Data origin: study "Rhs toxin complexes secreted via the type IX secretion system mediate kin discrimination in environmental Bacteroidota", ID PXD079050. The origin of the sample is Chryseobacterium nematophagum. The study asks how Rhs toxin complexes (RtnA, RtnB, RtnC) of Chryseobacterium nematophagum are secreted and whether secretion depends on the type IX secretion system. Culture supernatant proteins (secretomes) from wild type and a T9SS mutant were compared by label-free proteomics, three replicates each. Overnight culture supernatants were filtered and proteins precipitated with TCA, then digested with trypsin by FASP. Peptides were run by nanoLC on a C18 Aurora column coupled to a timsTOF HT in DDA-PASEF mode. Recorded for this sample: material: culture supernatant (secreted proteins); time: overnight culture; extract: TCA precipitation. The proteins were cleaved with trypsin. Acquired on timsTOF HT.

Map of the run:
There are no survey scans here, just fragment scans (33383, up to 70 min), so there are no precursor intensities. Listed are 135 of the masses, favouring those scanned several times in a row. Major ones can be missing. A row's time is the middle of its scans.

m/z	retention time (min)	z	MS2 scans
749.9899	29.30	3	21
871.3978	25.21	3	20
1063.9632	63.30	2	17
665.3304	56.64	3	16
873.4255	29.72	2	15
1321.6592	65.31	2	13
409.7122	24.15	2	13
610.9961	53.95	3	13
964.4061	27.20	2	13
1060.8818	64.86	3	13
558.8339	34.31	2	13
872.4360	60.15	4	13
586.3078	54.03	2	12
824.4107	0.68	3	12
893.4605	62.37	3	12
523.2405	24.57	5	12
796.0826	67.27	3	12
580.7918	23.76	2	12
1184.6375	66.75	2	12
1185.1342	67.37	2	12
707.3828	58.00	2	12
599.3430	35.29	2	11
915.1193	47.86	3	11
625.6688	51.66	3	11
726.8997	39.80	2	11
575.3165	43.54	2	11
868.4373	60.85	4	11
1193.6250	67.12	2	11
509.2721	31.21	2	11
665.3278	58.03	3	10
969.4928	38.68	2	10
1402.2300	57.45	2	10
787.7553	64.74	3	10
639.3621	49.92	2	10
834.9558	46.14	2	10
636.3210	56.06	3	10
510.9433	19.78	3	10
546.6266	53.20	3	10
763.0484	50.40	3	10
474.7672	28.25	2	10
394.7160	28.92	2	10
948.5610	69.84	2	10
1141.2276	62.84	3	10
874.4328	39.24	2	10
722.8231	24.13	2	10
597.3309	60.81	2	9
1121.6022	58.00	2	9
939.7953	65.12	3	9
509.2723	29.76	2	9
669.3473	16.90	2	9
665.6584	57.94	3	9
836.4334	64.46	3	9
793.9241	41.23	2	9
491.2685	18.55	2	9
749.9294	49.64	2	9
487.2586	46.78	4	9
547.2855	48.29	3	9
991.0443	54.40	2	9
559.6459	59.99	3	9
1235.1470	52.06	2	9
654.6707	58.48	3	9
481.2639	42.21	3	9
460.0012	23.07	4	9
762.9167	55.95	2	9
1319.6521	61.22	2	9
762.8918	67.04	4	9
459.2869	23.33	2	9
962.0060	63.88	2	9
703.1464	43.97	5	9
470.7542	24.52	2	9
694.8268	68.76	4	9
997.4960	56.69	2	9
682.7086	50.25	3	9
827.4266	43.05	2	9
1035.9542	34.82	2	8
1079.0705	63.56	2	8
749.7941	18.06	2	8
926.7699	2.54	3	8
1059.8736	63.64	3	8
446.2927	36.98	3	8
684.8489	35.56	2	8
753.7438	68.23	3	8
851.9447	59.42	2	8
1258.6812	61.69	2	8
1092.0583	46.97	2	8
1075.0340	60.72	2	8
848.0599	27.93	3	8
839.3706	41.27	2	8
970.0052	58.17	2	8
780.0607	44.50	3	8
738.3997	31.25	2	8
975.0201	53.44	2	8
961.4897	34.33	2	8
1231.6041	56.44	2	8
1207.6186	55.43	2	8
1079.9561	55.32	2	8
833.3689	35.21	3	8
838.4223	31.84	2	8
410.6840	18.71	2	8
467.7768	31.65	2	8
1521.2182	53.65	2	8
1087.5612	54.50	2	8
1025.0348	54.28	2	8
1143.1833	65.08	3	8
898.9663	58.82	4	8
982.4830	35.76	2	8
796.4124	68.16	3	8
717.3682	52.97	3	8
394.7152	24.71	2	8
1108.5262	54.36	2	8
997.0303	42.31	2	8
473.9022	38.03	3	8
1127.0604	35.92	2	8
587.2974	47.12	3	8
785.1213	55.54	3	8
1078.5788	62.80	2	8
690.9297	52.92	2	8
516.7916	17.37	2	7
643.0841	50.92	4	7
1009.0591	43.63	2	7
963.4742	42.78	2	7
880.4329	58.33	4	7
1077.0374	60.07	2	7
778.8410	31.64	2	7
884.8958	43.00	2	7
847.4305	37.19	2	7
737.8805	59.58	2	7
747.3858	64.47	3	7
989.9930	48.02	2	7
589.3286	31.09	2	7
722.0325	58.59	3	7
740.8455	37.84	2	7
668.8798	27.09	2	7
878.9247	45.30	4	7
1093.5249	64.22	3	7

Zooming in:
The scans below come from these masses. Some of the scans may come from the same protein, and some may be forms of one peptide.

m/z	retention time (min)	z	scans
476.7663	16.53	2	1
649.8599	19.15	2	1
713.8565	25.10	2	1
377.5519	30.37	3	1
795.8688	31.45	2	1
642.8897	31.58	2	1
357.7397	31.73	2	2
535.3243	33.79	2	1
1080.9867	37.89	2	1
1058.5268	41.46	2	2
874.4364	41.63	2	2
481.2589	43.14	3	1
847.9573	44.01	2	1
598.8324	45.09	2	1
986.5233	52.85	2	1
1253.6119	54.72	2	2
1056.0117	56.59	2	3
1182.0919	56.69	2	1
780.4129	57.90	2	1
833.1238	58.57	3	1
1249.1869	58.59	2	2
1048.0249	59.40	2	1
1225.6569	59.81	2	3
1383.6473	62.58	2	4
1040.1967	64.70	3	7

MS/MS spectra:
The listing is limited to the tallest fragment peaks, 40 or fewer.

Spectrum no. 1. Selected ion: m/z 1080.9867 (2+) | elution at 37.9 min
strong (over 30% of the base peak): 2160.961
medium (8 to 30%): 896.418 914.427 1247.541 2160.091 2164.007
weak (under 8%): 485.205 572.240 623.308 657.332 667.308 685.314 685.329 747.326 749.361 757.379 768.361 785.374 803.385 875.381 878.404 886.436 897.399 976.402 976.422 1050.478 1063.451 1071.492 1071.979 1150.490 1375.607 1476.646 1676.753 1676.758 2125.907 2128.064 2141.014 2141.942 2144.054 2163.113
Peak annotations: {"875.38": "y(6)", "976.42": "y(7) +T", "1063.45": "y(8) +S", "1150.49": "y(9) +S", "1247.54": "y(10) +P", "1375.61": "y(11) +Q", "1476.65": "y(12) +T", "1676.76": "y(14) +SL", "485.21": "b(4)", "572.24": "b(5) +S", "685.31": "b(6) +L", "914.43": "b(8) +TQ", "667.31": "b(6)-H2O", "768.36": "b(7)-H2O", "896.42": "b(8)-H2O", "897.40": "b(8)-NH3", "886.44": "a(8)", "1071.98": "prec-H2O²⁺", "2160.96": "prec"}
Proposed peptide: YGYTSLTQPSSTYEYNMR 0.99
From: Proline-specific endopeptidase (D1632_03080, A0A3M7LFX3)

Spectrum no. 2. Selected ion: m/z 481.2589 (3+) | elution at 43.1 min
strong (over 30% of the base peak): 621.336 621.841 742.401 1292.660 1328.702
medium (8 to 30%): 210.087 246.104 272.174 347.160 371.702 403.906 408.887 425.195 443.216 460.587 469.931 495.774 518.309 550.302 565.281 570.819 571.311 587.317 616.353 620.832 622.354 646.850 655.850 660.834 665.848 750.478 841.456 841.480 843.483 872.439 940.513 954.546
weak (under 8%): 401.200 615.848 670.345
Peak annotations: -
Proposed peptide: no confident match

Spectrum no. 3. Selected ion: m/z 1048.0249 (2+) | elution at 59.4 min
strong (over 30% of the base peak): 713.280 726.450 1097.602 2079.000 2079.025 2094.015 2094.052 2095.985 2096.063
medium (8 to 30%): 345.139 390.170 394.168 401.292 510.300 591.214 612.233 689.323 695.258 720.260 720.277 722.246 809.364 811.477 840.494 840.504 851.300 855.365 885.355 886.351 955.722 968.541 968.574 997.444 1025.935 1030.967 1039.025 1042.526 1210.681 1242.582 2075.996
Peak annotations: {"401.29": "y(3) +LLR", "726.45": "y(6) +PDI", "840.49": "y(7) +N", "968.54": "y(8) +Q", "1097.60": "y(9) +E", "1210.68": "y(10) +I", "591.21": "b(5)", "885.36": "b(7) +FF", "720.26": "b(6)-H2O", "1039.03": "prec-H2O²⁺"}
Proposed peptide: DMQDTFFIEQNPDILLR 0.90
From: Phenylalanine--tRNA ligase alpha subunit (pheS, A0A3M7TI50)

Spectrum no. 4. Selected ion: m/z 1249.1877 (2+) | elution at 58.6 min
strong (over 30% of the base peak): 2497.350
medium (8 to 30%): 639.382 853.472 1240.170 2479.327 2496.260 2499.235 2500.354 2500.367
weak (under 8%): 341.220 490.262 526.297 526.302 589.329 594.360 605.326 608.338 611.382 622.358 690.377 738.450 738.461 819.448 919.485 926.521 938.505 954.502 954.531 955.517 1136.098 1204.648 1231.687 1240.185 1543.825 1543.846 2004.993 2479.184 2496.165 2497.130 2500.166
Peak annotations: {"490.26": "y(5)", "589.33": "y(6) +V", "690.38": "y(7) +T", "919.49": "y(9) +TQ", "1204.65": "y(12) +TAI", "1543.83": "y(15) +PLE", "1136.10": "y(22)²⁺", "341.22": "b(3) +LIN", "526.30": "b(5) +AN", "639.38": "b(6) +I", "738.45": "b(7) +V", "853.47": "b(8) +D", "954.53": "b(9) +T", "622.36": "b(6)-NH3", "1240.17": "prec-H2O²⁺", "2497.35": "prec"}
Proposed peptide: LINANIVDTPLETAITQTVNGTAK 0.99
From: RHS repeat protein (D1632_15390, A0A3M7L862)

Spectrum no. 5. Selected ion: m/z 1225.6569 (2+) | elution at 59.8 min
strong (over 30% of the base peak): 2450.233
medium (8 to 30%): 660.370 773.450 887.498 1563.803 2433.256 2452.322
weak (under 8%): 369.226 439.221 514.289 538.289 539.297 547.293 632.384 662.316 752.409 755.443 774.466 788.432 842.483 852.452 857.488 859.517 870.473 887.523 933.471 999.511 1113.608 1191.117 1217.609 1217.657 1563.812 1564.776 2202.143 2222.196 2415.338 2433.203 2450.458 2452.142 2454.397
Peak annotations: {"439.22": "y(3) +YEK", "538.29": "y(4) +V", "852.45": "y(7) +TNV", "999.51": "y(8) +F", "1563.80": "y(13)", "547.29": "b(5)", "660.37": "b(6) +L", "773.45": "b(7) +L", "887.50": "b(8) +N", "1113.61": "b(10) +PE", "755.44": "b(7)-H2O", "870.47": "b(8)-NH3"}
Proposed peptide: VFTAQLLNPELPQFTNVVYEK 0.90
From: Gliding motility protein (D1632_13405, A0A3M7LAW6)

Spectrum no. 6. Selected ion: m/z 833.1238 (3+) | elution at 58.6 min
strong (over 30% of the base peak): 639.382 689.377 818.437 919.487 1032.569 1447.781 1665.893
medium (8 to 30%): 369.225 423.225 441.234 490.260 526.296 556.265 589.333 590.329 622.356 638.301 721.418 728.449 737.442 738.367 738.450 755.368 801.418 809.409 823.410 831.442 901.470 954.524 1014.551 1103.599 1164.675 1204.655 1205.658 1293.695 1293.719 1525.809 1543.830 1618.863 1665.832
Same neutral mass as scan 4, in a different charge state and at about the same time. Shared peaks include that scan's b(6), b(7), b(9), y(5), y(6), y(9), y(12) and y(15).
Peak annotations: {"490.26": "y(5)", "589.33": "y(6) +V", "818.44": "y(8) +QT", "919.49": "y(9) +T", "1032.57": "y(10) +I", "1103.60": "y(11) +A", "1204.66": "y(12) +T", "1543.83": "y(15) +PLE", "526.30": "b(5)", "639.38": "b(6) +I", "738.45": "b(7) +V", "954.52": "b(9) +DT", "1164.68": "b(11) +PL", "1293.70": "b(12) +E", "801.42": "y(8)-NH3", "901.47": "y(9)-H2O", "1014.55": "y(10)-H2O", "1525.81": "y(15)-H2O", "622.36": "b(6)-NH3", "721.42": "b(7)-NH3", "1447.78": "b(14)-H2O", "441.23": "int TPLE", "1205.66": "y(12) isotope"}
Proposed peptide: LINANIVDTPLETAITQTVNGTAK 0.99
From: RHS repeat protein (D1632_15390, A0A3M7L862)

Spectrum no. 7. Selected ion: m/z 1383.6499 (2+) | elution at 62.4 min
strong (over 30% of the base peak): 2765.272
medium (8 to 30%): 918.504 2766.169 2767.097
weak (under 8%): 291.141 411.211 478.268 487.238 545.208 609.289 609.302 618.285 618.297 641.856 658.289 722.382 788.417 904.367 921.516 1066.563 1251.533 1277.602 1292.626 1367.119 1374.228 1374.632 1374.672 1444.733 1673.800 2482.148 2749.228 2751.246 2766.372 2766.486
Peak annotations: -
Proposed peptide: not identified

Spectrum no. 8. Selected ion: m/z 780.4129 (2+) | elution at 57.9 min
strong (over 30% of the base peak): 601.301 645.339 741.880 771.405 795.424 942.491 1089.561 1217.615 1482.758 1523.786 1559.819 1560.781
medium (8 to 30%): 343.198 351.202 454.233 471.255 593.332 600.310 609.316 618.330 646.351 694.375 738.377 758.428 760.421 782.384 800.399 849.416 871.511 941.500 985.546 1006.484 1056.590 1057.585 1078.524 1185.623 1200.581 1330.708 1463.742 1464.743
Peak annotations: {"351.20": "y(3) +FGK", "593.33": "y(5) +EL", "694.38": "y(6) +T", "795.42": "y(7) +T", "942.49": "y(8) +F", "1089.56": "y(9) +F", "1217.62": "y(10) +Q", "609.32": "y(10)²⁺", "1330.71": "y(11) +I", "343.20": "b(3) +QTI", "471.26": "b(4) +Q", "618.33": "b(5) +F", "1200.58": "y(10)-NH3", "454.23": "b(4)-NH3", "600.31": "b(5)-H2O", "601.30": "b(5)-NH3", "849.42": "b(7)-NH3", "1078.52": "b(9)-H2O", "771.41": "prec-H2O²⁺", "1559.82": "prec"}
Proposed peptide: QTIQFFTTELFGK 0.99
From: Phenylalanine--tRNA ligase alpha subunit (pheS, A0A3M7TI50)

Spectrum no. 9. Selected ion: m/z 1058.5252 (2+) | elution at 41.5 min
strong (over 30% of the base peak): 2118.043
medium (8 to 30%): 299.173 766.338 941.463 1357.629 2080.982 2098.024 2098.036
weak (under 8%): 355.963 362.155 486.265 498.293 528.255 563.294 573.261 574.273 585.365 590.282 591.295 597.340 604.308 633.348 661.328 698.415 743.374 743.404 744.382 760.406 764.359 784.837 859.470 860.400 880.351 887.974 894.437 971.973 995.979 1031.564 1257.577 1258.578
Peak annotations: {"766.34": "y(6)", "894.44": "y(7) +K", "1257.58": "y(10) +TDF", "941.46": "y(17)²⁺", "590.28": "b(6)", "661.33": "b(7) +A", "760.41": "b(8) +V", "859.47": "b(9) +V", "573.26": "b(6)-NH3", "743.37": "b(8)-NH3", "1258.58": "y(10) isotope"}
Proposed peptide: YAQGGLAVVTDFKNDNFEK 0.90
From: L-aspartate oxidase (nadB, A0A3M7LFX6)

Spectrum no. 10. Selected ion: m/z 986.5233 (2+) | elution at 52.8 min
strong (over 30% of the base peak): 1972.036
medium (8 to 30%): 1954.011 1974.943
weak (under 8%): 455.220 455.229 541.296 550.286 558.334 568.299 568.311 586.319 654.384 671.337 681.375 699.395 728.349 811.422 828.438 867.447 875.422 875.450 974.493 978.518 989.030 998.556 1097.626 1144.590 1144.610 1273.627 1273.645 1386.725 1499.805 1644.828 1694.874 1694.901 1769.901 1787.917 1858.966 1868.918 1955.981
Peak annotations: {"671.34": "y(6)", "728.35": "y(7) +G", "875.42": "y(8) +F", "974.49": "y(9) +V", "1144.59": "y(11) +GL", "1273.65": "y(12) +E", "1386.73": "y(13) +L", "1499.81": "y(14) +L", "1787.92": "y(17) +SNS", "1858.97": "y(18) +A", "586.32": "b(6)", "699.40": "b(7) +L", "828.44": "b(8) +E", "998.56": "b(10) +GL", "1097.63": "b(11) +V", "1694.87": "b(17)", "1769.90": "y(17)-H2O", "455.23": "b(5)-H2O", "568.31": "b(6)-H2O", "811.42": "b(8)-NH3", "867.45": "b(9)-H2O", "1972.04": "prec"}
Proposed peptide: LASNSLLEGLVFGHNAAMK 0.99
From: L-aspartate oxidase (nadB, A0A3M7LFX6)

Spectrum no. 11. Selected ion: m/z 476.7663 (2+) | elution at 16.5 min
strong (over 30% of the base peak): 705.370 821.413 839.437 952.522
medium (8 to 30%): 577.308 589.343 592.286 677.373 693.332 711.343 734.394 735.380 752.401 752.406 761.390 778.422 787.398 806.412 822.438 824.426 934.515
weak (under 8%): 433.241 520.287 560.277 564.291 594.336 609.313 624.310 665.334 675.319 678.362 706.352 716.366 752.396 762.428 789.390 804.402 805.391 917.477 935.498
Peak annotations: -
Proposed peptide: unknown

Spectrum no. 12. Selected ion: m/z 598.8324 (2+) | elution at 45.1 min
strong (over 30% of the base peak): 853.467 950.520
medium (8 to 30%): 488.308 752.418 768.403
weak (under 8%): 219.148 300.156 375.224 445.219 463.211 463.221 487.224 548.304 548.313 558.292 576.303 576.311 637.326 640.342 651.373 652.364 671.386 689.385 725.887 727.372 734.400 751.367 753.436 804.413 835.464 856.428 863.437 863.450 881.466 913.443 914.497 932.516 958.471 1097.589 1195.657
Peak annotations: {"375.22": "y(3) +LDK", "488.31": "y(4) +L", "651.37": "y(5) +Y", "752.42": "y(6) +T", "853.47": "y(7) +T", "950.52": "y(8) +P", "1097.59": "y(9) +F", "835.46": "y(7)-H2O", "932.52": "y(8)-H2O", "219.15": "a(2)", "300.16": "int PTT", "463.22": "int PTTY", "576.30": "int PTTYL", "689.39": "int PTTYLL"}
Proposed peptide: VFPTTYLLDK 0.99
From: TlpA family protein disulfide reductase (D1632_16635, A0A3M7L5F5)

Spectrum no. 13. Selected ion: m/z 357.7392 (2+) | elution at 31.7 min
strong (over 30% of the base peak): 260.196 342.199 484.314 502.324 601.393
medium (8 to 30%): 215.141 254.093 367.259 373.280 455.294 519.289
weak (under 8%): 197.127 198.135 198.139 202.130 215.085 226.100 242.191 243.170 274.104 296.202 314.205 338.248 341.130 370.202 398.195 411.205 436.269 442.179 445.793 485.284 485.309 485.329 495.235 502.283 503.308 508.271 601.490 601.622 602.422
Peak annotations: -
Proposed peptide: unassigned

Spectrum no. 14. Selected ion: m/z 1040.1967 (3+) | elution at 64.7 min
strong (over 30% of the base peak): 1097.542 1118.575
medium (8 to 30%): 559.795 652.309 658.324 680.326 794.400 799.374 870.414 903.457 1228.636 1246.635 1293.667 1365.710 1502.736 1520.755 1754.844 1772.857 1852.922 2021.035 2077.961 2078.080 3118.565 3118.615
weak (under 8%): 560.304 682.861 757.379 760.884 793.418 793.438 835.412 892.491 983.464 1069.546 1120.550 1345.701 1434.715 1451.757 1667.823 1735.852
Peak annotations: -
Proposed peptide: no reliable match
Part of the spectrum fits: AGFYGGVFANIPVASSFSVQPEVLYNGAGAK (3+, m/z 1039.87): b(7) 652.31, y(8) 793.42, b(8) 799.37, b(9) 870.41, y(9) 892.49, b(11) 1097.54, y(12) 1246.64, b(13) 1293.67, b(18) 1772.86, y(20) 2021.04

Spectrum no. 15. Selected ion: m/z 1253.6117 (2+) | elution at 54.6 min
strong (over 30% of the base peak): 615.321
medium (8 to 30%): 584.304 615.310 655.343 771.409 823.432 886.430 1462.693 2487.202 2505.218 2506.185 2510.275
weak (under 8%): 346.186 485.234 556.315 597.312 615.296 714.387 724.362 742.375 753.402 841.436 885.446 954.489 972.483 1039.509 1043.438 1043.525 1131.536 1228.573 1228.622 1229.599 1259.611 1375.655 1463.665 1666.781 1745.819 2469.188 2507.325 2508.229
Peak annotations: -
Proposed peptide: no peptide assigned
Part of the spectrum fits: AAVDAGVASVMASFNEVDGVPATGNR (2+, m/z 1253.11): y(3) 346.19, b(6) 485.23, b(7) 584.30, y(6) 615.32, b(8) 655.34, y(7) 714.39, b(9) 742.38, y(8) 771.41, b(10) 841.44, b(11) 972.48, b(12) 1043.53, y(13) 1375.66, y(14) 1462.69

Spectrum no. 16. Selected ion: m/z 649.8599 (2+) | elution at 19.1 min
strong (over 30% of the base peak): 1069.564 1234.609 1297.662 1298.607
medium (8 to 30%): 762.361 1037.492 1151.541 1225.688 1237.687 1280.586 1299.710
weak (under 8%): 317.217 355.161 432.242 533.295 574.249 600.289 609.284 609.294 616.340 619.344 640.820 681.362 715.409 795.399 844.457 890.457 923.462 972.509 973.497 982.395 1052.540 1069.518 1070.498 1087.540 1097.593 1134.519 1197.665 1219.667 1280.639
Peak annotations: {"616.34": "y(5)", "715.41": "y(6) +V", "844.46": "y(7) +E", "972.51": "y(8) +Q", "1069.56": "y(9) +P", "1197.67": "y(10) +K", "1052.54": "y(9)-NH3", "355.16": "int PQE"}
Proposed peptide: TKPQEVNLNQK 0.99
From: Copper resistance protein NlpE (D1632_14845, A0A3M7L7W1)
Looks chimeric with: FNM(+15.99)KNDTDLGK (2+, m/z 649.81): y(3) 317.22, y(5) 533.30, y(7) 762.36, y(8) 890.46, b(8) 982.40, y(9) 1037.49, y(10) 1151.54

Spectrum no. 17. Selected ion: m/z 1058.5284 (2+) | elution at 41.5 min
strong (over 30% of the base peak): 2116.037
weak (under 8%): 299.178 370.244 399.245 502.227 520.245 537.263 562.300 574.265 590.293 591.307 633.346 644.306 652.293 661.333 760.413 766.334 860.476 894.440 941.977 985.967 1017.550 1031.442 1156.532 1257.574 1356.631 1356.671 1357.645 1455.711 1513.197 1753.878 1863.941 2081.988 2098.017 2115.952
The same precursor as scan 9 and at about the same time. Recurring here: that scan's b(6), b(7), b(8), y(6), y(7) and y(10).
Peak annotations: {"537.26": "y(4)", "652.29": "y(5) +D", "766.33": "y(6) +N", "894.44": "y(7) +K", "1156.53": "y(9) +DF", "1257.57": "y(10) +T", "1356.63": "y(11) +V", "1455.71": "y(12) +V", "1753.88": "y(16)", "590.29": "b(6)", "661.33": "b(7) +A", "760.41": "b(8) +V", "520.25": "y(4)-NH3", "1863.94": "y(17)-H2O", "644.31": "b(7)-NH3", "562.30": "a(6)", "2116.04": "prec", "1357.65": "y(11) isotope"}
Proposed peptide: YAQGGLAVVTDFKNDNFEK 0.99
From: L-aspartate oxidase (nadB, A0A3M7LFX6)

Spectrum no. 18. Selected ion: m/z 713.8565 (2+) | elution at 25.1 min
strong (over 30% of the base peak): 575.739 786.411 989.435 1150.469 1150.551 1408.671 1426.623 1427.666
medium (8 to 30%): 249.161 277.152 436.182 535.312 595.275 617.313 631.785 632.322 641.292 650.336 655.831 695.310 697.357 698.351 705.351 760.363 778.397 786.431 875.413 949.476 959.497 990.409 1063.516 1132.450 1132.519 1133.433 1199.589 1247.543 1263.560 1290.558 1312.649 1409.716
Peak annotations: {"786.41": "y(8)", "949.48": "y(9) +Y", "1063.52": "y(10) +N", "1150.55": "y(11) +S", "632.32": "y(12)²⁺ +I", "277.15": "b(2) +YI", "641.29": "b(5) +SNY", "697.36": "y(7)-H2O", "698.35": "y(7)-NH3", "695.31": "b(6)-NH3", "1263.56": "b(12)-NH3", "249.16": "a(2)", "436.18": "int SNYA"}
Proposed peptide: YISNYAPNAANTK 0.90
From: RHS repeat protein (D1632_15390, A0A3M7L862)

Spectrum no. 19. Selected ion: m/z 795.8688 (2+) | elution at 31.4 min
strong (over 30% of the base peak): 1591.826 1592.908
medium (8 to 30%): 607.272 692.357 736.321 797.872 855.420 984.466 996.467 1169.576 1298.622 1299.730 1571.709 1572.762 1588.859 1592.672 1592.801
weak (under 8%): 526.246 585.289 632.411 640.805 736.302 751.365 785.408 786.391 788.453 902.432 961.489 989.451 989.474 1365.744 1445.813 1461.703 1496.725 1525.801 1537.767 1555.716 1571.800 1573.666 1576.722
Peak annotations: {"692.36": "y(5)", "855.42": "y(6) +Y", "984.47": "y(7) +E", "1169.58": "y(9) +GK", "585.29": "y(9)²⁺", "1298.62": "y(10) +E", "607.27": "b(5)", "736.32": "b(6) +E", "640.81": "y(10)-H2O²⁺"}
Proposed peptide: YEEGKEYPIFC(+57.02)R 0.90
From: Proline-specific endopeptidase (D1632_03080, A0A3M7LFX3)

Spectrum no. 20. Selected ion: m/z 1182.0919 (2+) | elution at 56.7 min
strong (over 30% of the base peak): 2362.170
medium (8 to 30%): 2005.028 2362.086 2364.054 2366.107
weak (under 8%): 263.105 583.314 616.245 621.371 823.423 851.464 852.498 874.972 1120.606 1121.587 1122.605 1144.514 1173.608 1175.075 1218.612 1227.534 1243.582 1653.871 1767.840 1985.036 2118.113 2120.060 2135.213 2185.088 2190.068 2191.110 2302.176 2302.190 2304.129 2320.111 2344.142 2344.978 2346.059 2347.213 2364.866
Peak annotations: {"621.37": "y(5)", "1120.61": "y(10)", "2005.03": "y(18)", "2120.06": "y(19) +D", "2191.11": "y(20) +A", "616.25": "b(6)", "1144.51": "b(11)", "1243.58": "b(12) +V"}
Proposed peptide: TAADPC(+57.02)PNGFIVPSISDYAVLR 0.90
From: Fibrobacter succinogenes major paralogous domain-containing protein (D1632_03370, A0A3M7LHI8)

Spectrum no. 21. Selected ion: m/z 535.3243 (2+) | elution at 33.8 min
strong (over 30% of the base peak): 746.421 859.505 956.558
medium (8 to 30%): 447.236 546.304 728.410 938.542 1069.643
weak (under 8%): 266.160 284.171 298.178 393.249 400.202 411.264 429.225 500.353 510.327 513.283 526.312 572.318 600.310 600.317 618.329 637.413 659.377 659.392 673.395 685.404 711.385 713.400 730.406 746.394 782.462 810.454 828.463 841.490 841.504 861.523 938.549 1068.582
Peak annotations: {"284.17": "y(2) +HK", "447.24": "y(3) +Y", "546.30": "y(4) +V", "659.39": "y(5) +L", "746.42": "y(6) +S", "859.51": "y(7) +I", "956.56": "y(8) +P", "411.26": "b(4)", "266.16": "y(2)-H2O", "429.23": "y(3)-H2O", "728.41": "y(6)-H2O", "841.49": "y(7)-H2O", "938.54": "y(8)-H2O", "393.25": "b(4)-H2O", "1069.64": "prec", "298.18": "int PIS", "400.20": "int VYH", "510.33": "int PISLV", "513.28": "int LVYH", "673.40": "int PISLVY"}
Proposed peptide: IPISLVYHK 0.99
From: Proline-specific endopeptidase (D1632_03080, A0A3M7LFX3)

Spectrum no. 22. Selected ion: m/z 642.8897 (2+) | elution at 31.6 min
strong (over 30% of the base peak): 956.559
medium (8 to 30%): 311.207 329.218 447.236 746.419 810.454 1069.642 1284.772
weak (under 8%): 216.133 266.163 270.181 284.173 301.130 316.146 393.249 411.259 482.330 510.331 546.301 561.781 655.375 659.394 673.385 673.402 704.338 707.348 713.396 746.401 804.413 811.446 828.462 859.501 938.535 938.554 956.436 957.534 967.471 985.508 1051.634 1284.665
Relative to scan 21, the neutral mass is about 215.13 Da heavier. Shared peaks include that scan's y(2), y(3), y(4), y(5), y(6), y(7) and y(8).
Peak annotations: {"284.17": "y(2) +HK", "447.24": "y(3) +Y", "546.30": "y(4) +V", "659.39": "y(5) +L", "746.42": "y(6) +S", "859.50": "y(7) +I", "956.56": "y(8) +P", "1069.64": "y(9) +I", "216.13": "b(2) +SK", "329.22": "b(3) +I", "270.18": "b(5)²⁺ +PI", "266.16": "y(2)-H2O", "938.55": "y(8)-H2O", "1051.63": "y(9)-H2O", "311.21": "b(3)-H2O", "411.26": "b(8)-NH3²⁺", "1284.77": "prec", "301.13": "int YH", "510.33": "int PISLV"}
Proposed peptide: SKIPISLVYHK 0.99
From: Proline-specific endopeptidase (D1632_03080, A0A3M7LFX3)

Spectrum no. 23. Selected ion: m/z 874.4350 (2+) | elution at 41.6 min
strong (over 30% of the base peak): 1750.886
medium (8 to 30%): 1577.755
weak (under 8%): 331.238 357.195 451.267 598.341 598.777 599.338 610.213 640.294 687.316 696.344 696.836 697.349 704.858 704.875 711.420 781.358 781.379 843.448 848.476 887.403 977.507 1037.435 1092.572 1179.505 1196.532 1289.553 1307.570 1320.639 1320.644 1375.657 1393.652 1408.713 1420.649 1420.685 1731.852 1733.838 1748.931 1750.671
Peak annotations: {"451.27": "y(3) +YIR", "598.34": "y(4) +F", "711.42": "y(5) +I", "848.48": "y(6) +H", "977.51": "y(7) +E", "1320.64": "y(10) +NDN", "696.34": "y(11)²⁺ +A", "1577.76": "y(12) +W", "357.20": "b(3) +AVW", "1037.44": "b(9)", "640.29": "b(11)-H2O²⁺"}
Proposed peptide: AVWANDNEHIFYIR 0.99
From: Proline-specific endopeptidase (D1632_03080, A0A3M7LFX3)

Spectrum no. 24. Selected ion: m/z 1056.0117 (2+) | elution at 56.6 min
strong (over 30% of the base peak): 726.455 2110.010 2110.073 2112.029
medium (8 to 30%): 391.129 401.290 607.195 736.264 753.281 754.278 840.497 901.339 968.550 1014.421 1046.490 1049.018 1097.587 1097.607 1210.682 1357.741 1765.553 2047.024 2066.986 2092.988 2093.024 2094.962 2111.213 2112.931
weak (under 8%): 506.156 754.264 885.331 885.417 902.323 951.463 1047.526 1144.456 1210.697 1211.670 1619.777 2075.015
Against scan 3, this peptide measures about 15.97 Da heavier. Shared peaks include that scan's y(3), y(6), y(7), y(8), y(9) and y(10). Moved by the same mass: scan 3's b(5) to 607.20, b(7) to 901.34.
Peak annotations: {"401.29": "y(3) +LLR", "726.46": "y(6) +PDI", "840.50": "y(7) +N", "968.55": "y(8) +Q", "1097.59": "y(9) +E", "1210.68": "y(10) +I", "1357.74": "y(11) +F", "391.13": "b(3) +DM(+15.99)Q", "506.16": "b(4) +D", "607.20": "b(5) +T", "754.28": "b(6) +F", "901.34": "b(7) +F", "1014.42": "b(8) +I", "736.26": "b(6)-H2O"}
Proposed peptide: DM(+15.99)QDTFFIEQNPDILLR 0.99
From: Phenylalanine--tRNA ligase alpha subunit (pheS, A0A3M7TI50)

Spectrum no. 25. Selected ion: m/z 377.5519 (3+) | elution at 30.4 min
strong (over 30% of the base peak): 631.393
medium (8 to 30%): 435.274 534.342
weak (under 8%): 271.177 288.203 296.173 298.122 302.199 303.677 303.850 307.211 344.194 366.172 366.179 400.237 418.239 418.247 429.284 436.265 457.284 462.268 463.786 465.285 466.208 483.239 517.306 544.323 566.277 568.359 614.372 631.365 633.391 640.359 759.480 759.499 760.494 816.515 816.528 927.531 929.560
Peak annotations: -
Proposed peptide: not identified

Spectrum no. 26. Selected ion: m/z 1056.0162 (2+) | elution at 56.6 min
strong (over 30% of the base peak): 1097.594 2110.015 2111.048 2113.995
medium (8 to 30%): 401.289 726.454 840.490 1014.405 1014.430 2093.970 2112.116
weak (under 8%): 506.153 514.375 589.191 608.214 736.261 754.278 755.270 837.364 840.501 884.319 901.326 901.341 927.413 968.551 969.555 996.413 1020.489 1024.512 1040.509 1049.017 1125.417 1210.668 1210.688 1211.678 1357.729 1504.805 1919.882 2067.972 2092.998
The same precursor as scan 24 and at about the same time. Shared peaks include that scan's b(8), y(3), y(6), y(7), y(8), y(9), y(10) and y(11).
Peak annotations: {"401.29": "y(3) +LLR", "514.38": "y(4) +I", "726.45": "y(6) +PD", "840.49": "y(7) +N", "968.55": "y(8) +Q", "1097.59": "y(9) +E", "1210.69": "y(10) +I", "1357.73": "y(11) +F", "1504.81": "y(12) +F", "506.15": "b(4)", "754.28": "b(6) +TF", "901.34": "b(7) +F", "1014.43": "b(8) +I", "589.19": "b(5)-H2O", "736.26": "b(6)-H2O", "884.32": "b(7)-NH3", "996.41": "b(8)-H2O", "1919.88": "b(16)-NH3", "969.56": "y(8) isotope"}
Proposed peptide: DM(+15.99)QDTFFIEQNPDILLR 0.99
From: Phenylalanine--tRNA ligase alpha subunit (pheS, A0A3M7TI50)

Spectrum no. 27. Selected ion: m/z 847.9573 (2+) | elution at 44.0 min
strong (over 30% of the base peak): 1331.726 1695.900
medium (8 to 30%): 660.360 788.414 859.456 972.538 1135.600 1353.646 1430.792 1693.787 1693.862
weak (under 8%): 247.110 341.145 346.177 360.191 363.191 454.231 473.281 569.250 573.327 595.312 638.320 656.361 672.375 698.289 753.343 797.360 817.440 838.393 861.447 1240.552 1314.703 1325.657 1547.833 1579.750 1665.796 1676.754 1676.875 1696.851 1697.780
Peak annotations: {"363.19": "y(3) +SEK", "573.33": "y(5) +PI", "660.36": "y(6) +S", "788.41": "y(7) +Q", "859.46": "y(8) +A", "972.54": "y(9) +I", "1135.60": "y(10) +Y", "1331.73": "y(12) +PV", "1430.79": "y(13) +V", "247.11": "b(2)-H2O", "346.18": "b(3)-H2O", "1314.70": "b(12)-H2O", "360.19": "int PVY", "473.28": "int PVYI", "672.38": "int PVYIAQ"}
Proposed peptide: YTVPVYIAQSPISEK 0.99
From: TlpA family protein disulfide reductase (D1632_16635, A0A3M7L5F5)

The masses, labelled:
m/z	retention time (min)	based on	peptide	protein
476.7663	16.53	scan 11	no label	-
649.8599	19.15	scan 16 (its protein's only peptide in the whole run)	TKPQEVNLNQK	Copper resistance protein NlpE (A0A3M7L7W1) (rests on one peptide)
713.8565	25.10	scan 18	YISNYAPNAANTK	RHS repeat protein (A0A3M7L862)
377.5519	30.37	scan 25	no label	-
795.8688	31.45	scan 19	YEEGKEYPIFC(+57.02)R	Proline-specific endopeptidase (A0A3M7LFX3)
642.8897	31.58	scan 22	SKIPISLVYHK	Proline-specific endopeptidase (A0A3M7LFX3)
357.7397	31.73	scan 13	no label	-
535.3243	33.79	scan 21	IPISLVYHK	Proline-specific endopeptidase (A0A3M7LFX3)
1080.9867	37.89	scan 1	YGYTSLTQPSSTYEYNMR	Proline-specific endopeptidase (A0A3M7LFX3)
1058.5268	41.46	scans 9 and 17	YAQGGLAVVTDFKNDNFEK	nadB
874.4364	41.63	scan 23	AVWANDNEHIFYIR	Proline-specific endopeptidase (A0A3M7LFX3)
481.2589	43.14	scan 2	no label	-
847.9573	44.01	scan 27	YTVPVYIAQSPISEK	TlpA family protein disulfide reductase (A0A3M7L5F5)
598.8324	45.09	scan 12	VFPTTYLLDK	TlpA family protein disulfide reductase (A0A3M7L5F5)
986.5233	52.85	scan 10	LASNSLLEGLVFGHNAAMK	nadB
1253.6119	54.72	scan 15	no label	-
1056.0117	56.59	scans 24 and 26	DM(+15.99)QDTFFIEQNPDILLR	pheS
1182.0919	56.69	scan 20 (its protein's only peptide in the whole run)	TAADPC(+57.02)PNGFIVPSISDYAVLR	Fibrobacter succinogenes major paralogous domain-containing protein (A0A3M7LHI8) (rests on one peptide)
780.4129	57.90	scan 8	QTIQFFTTELFGK	pheS
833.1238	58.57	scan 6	LINANIVDTPLETAITQTVNGTAK	RHS repeat protein (A0A3M7L862)
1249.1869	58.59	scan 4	LINANIVDTPLETAITQTVNGTAK	RHS repeat protein (A0A3M7L862)
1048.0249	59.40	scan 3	DMQDTFFIEQNPDILLR	pheS
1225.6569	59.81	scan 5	VFTAQLLNPELPQFTNVVYEK	Gliding motility protein (A0A3M7LAW6)
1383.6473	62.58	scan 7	no label	-
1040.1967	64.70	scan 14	no label	-

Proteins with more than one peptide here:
- Scans 1, 19, 21, 22 and 23: 5 peptides of Proline-specific endopeptidase (D1632_03080, A0A3M7LFX3). These scans cover residues 88-99, 174-187, 376-393 and 429-439 of its 683 residues.
- Scans 3, 8, 24 and 26: 2 peptides of Phenylalanine--tRNA ligase alpha subunit (pheS, A0A3M7TI50). These scans cover residues 147-163 and 222-234 of its 336 residues.
- Scans 4, 6 and 18: 2 peptides of RHS repeat protein (D1632_15390, A0A3M7L862). These scans cover residues 581-593 and 817-840 of its 1014 residues.
- Scans 9, 10 and 17: 2 peptides of L-aspartate oxidase (nadB, A0A3M7LFX6). These scans cover residues 46-64 and 386-404 of its 523 residues.
- Scans 12 and 27: 2 peptides of TlpA family protein disulfide reductase (D1632_16635, A0A3M7L5F5). These scans cover residues 123-137 and 142-151 of its 179 residues.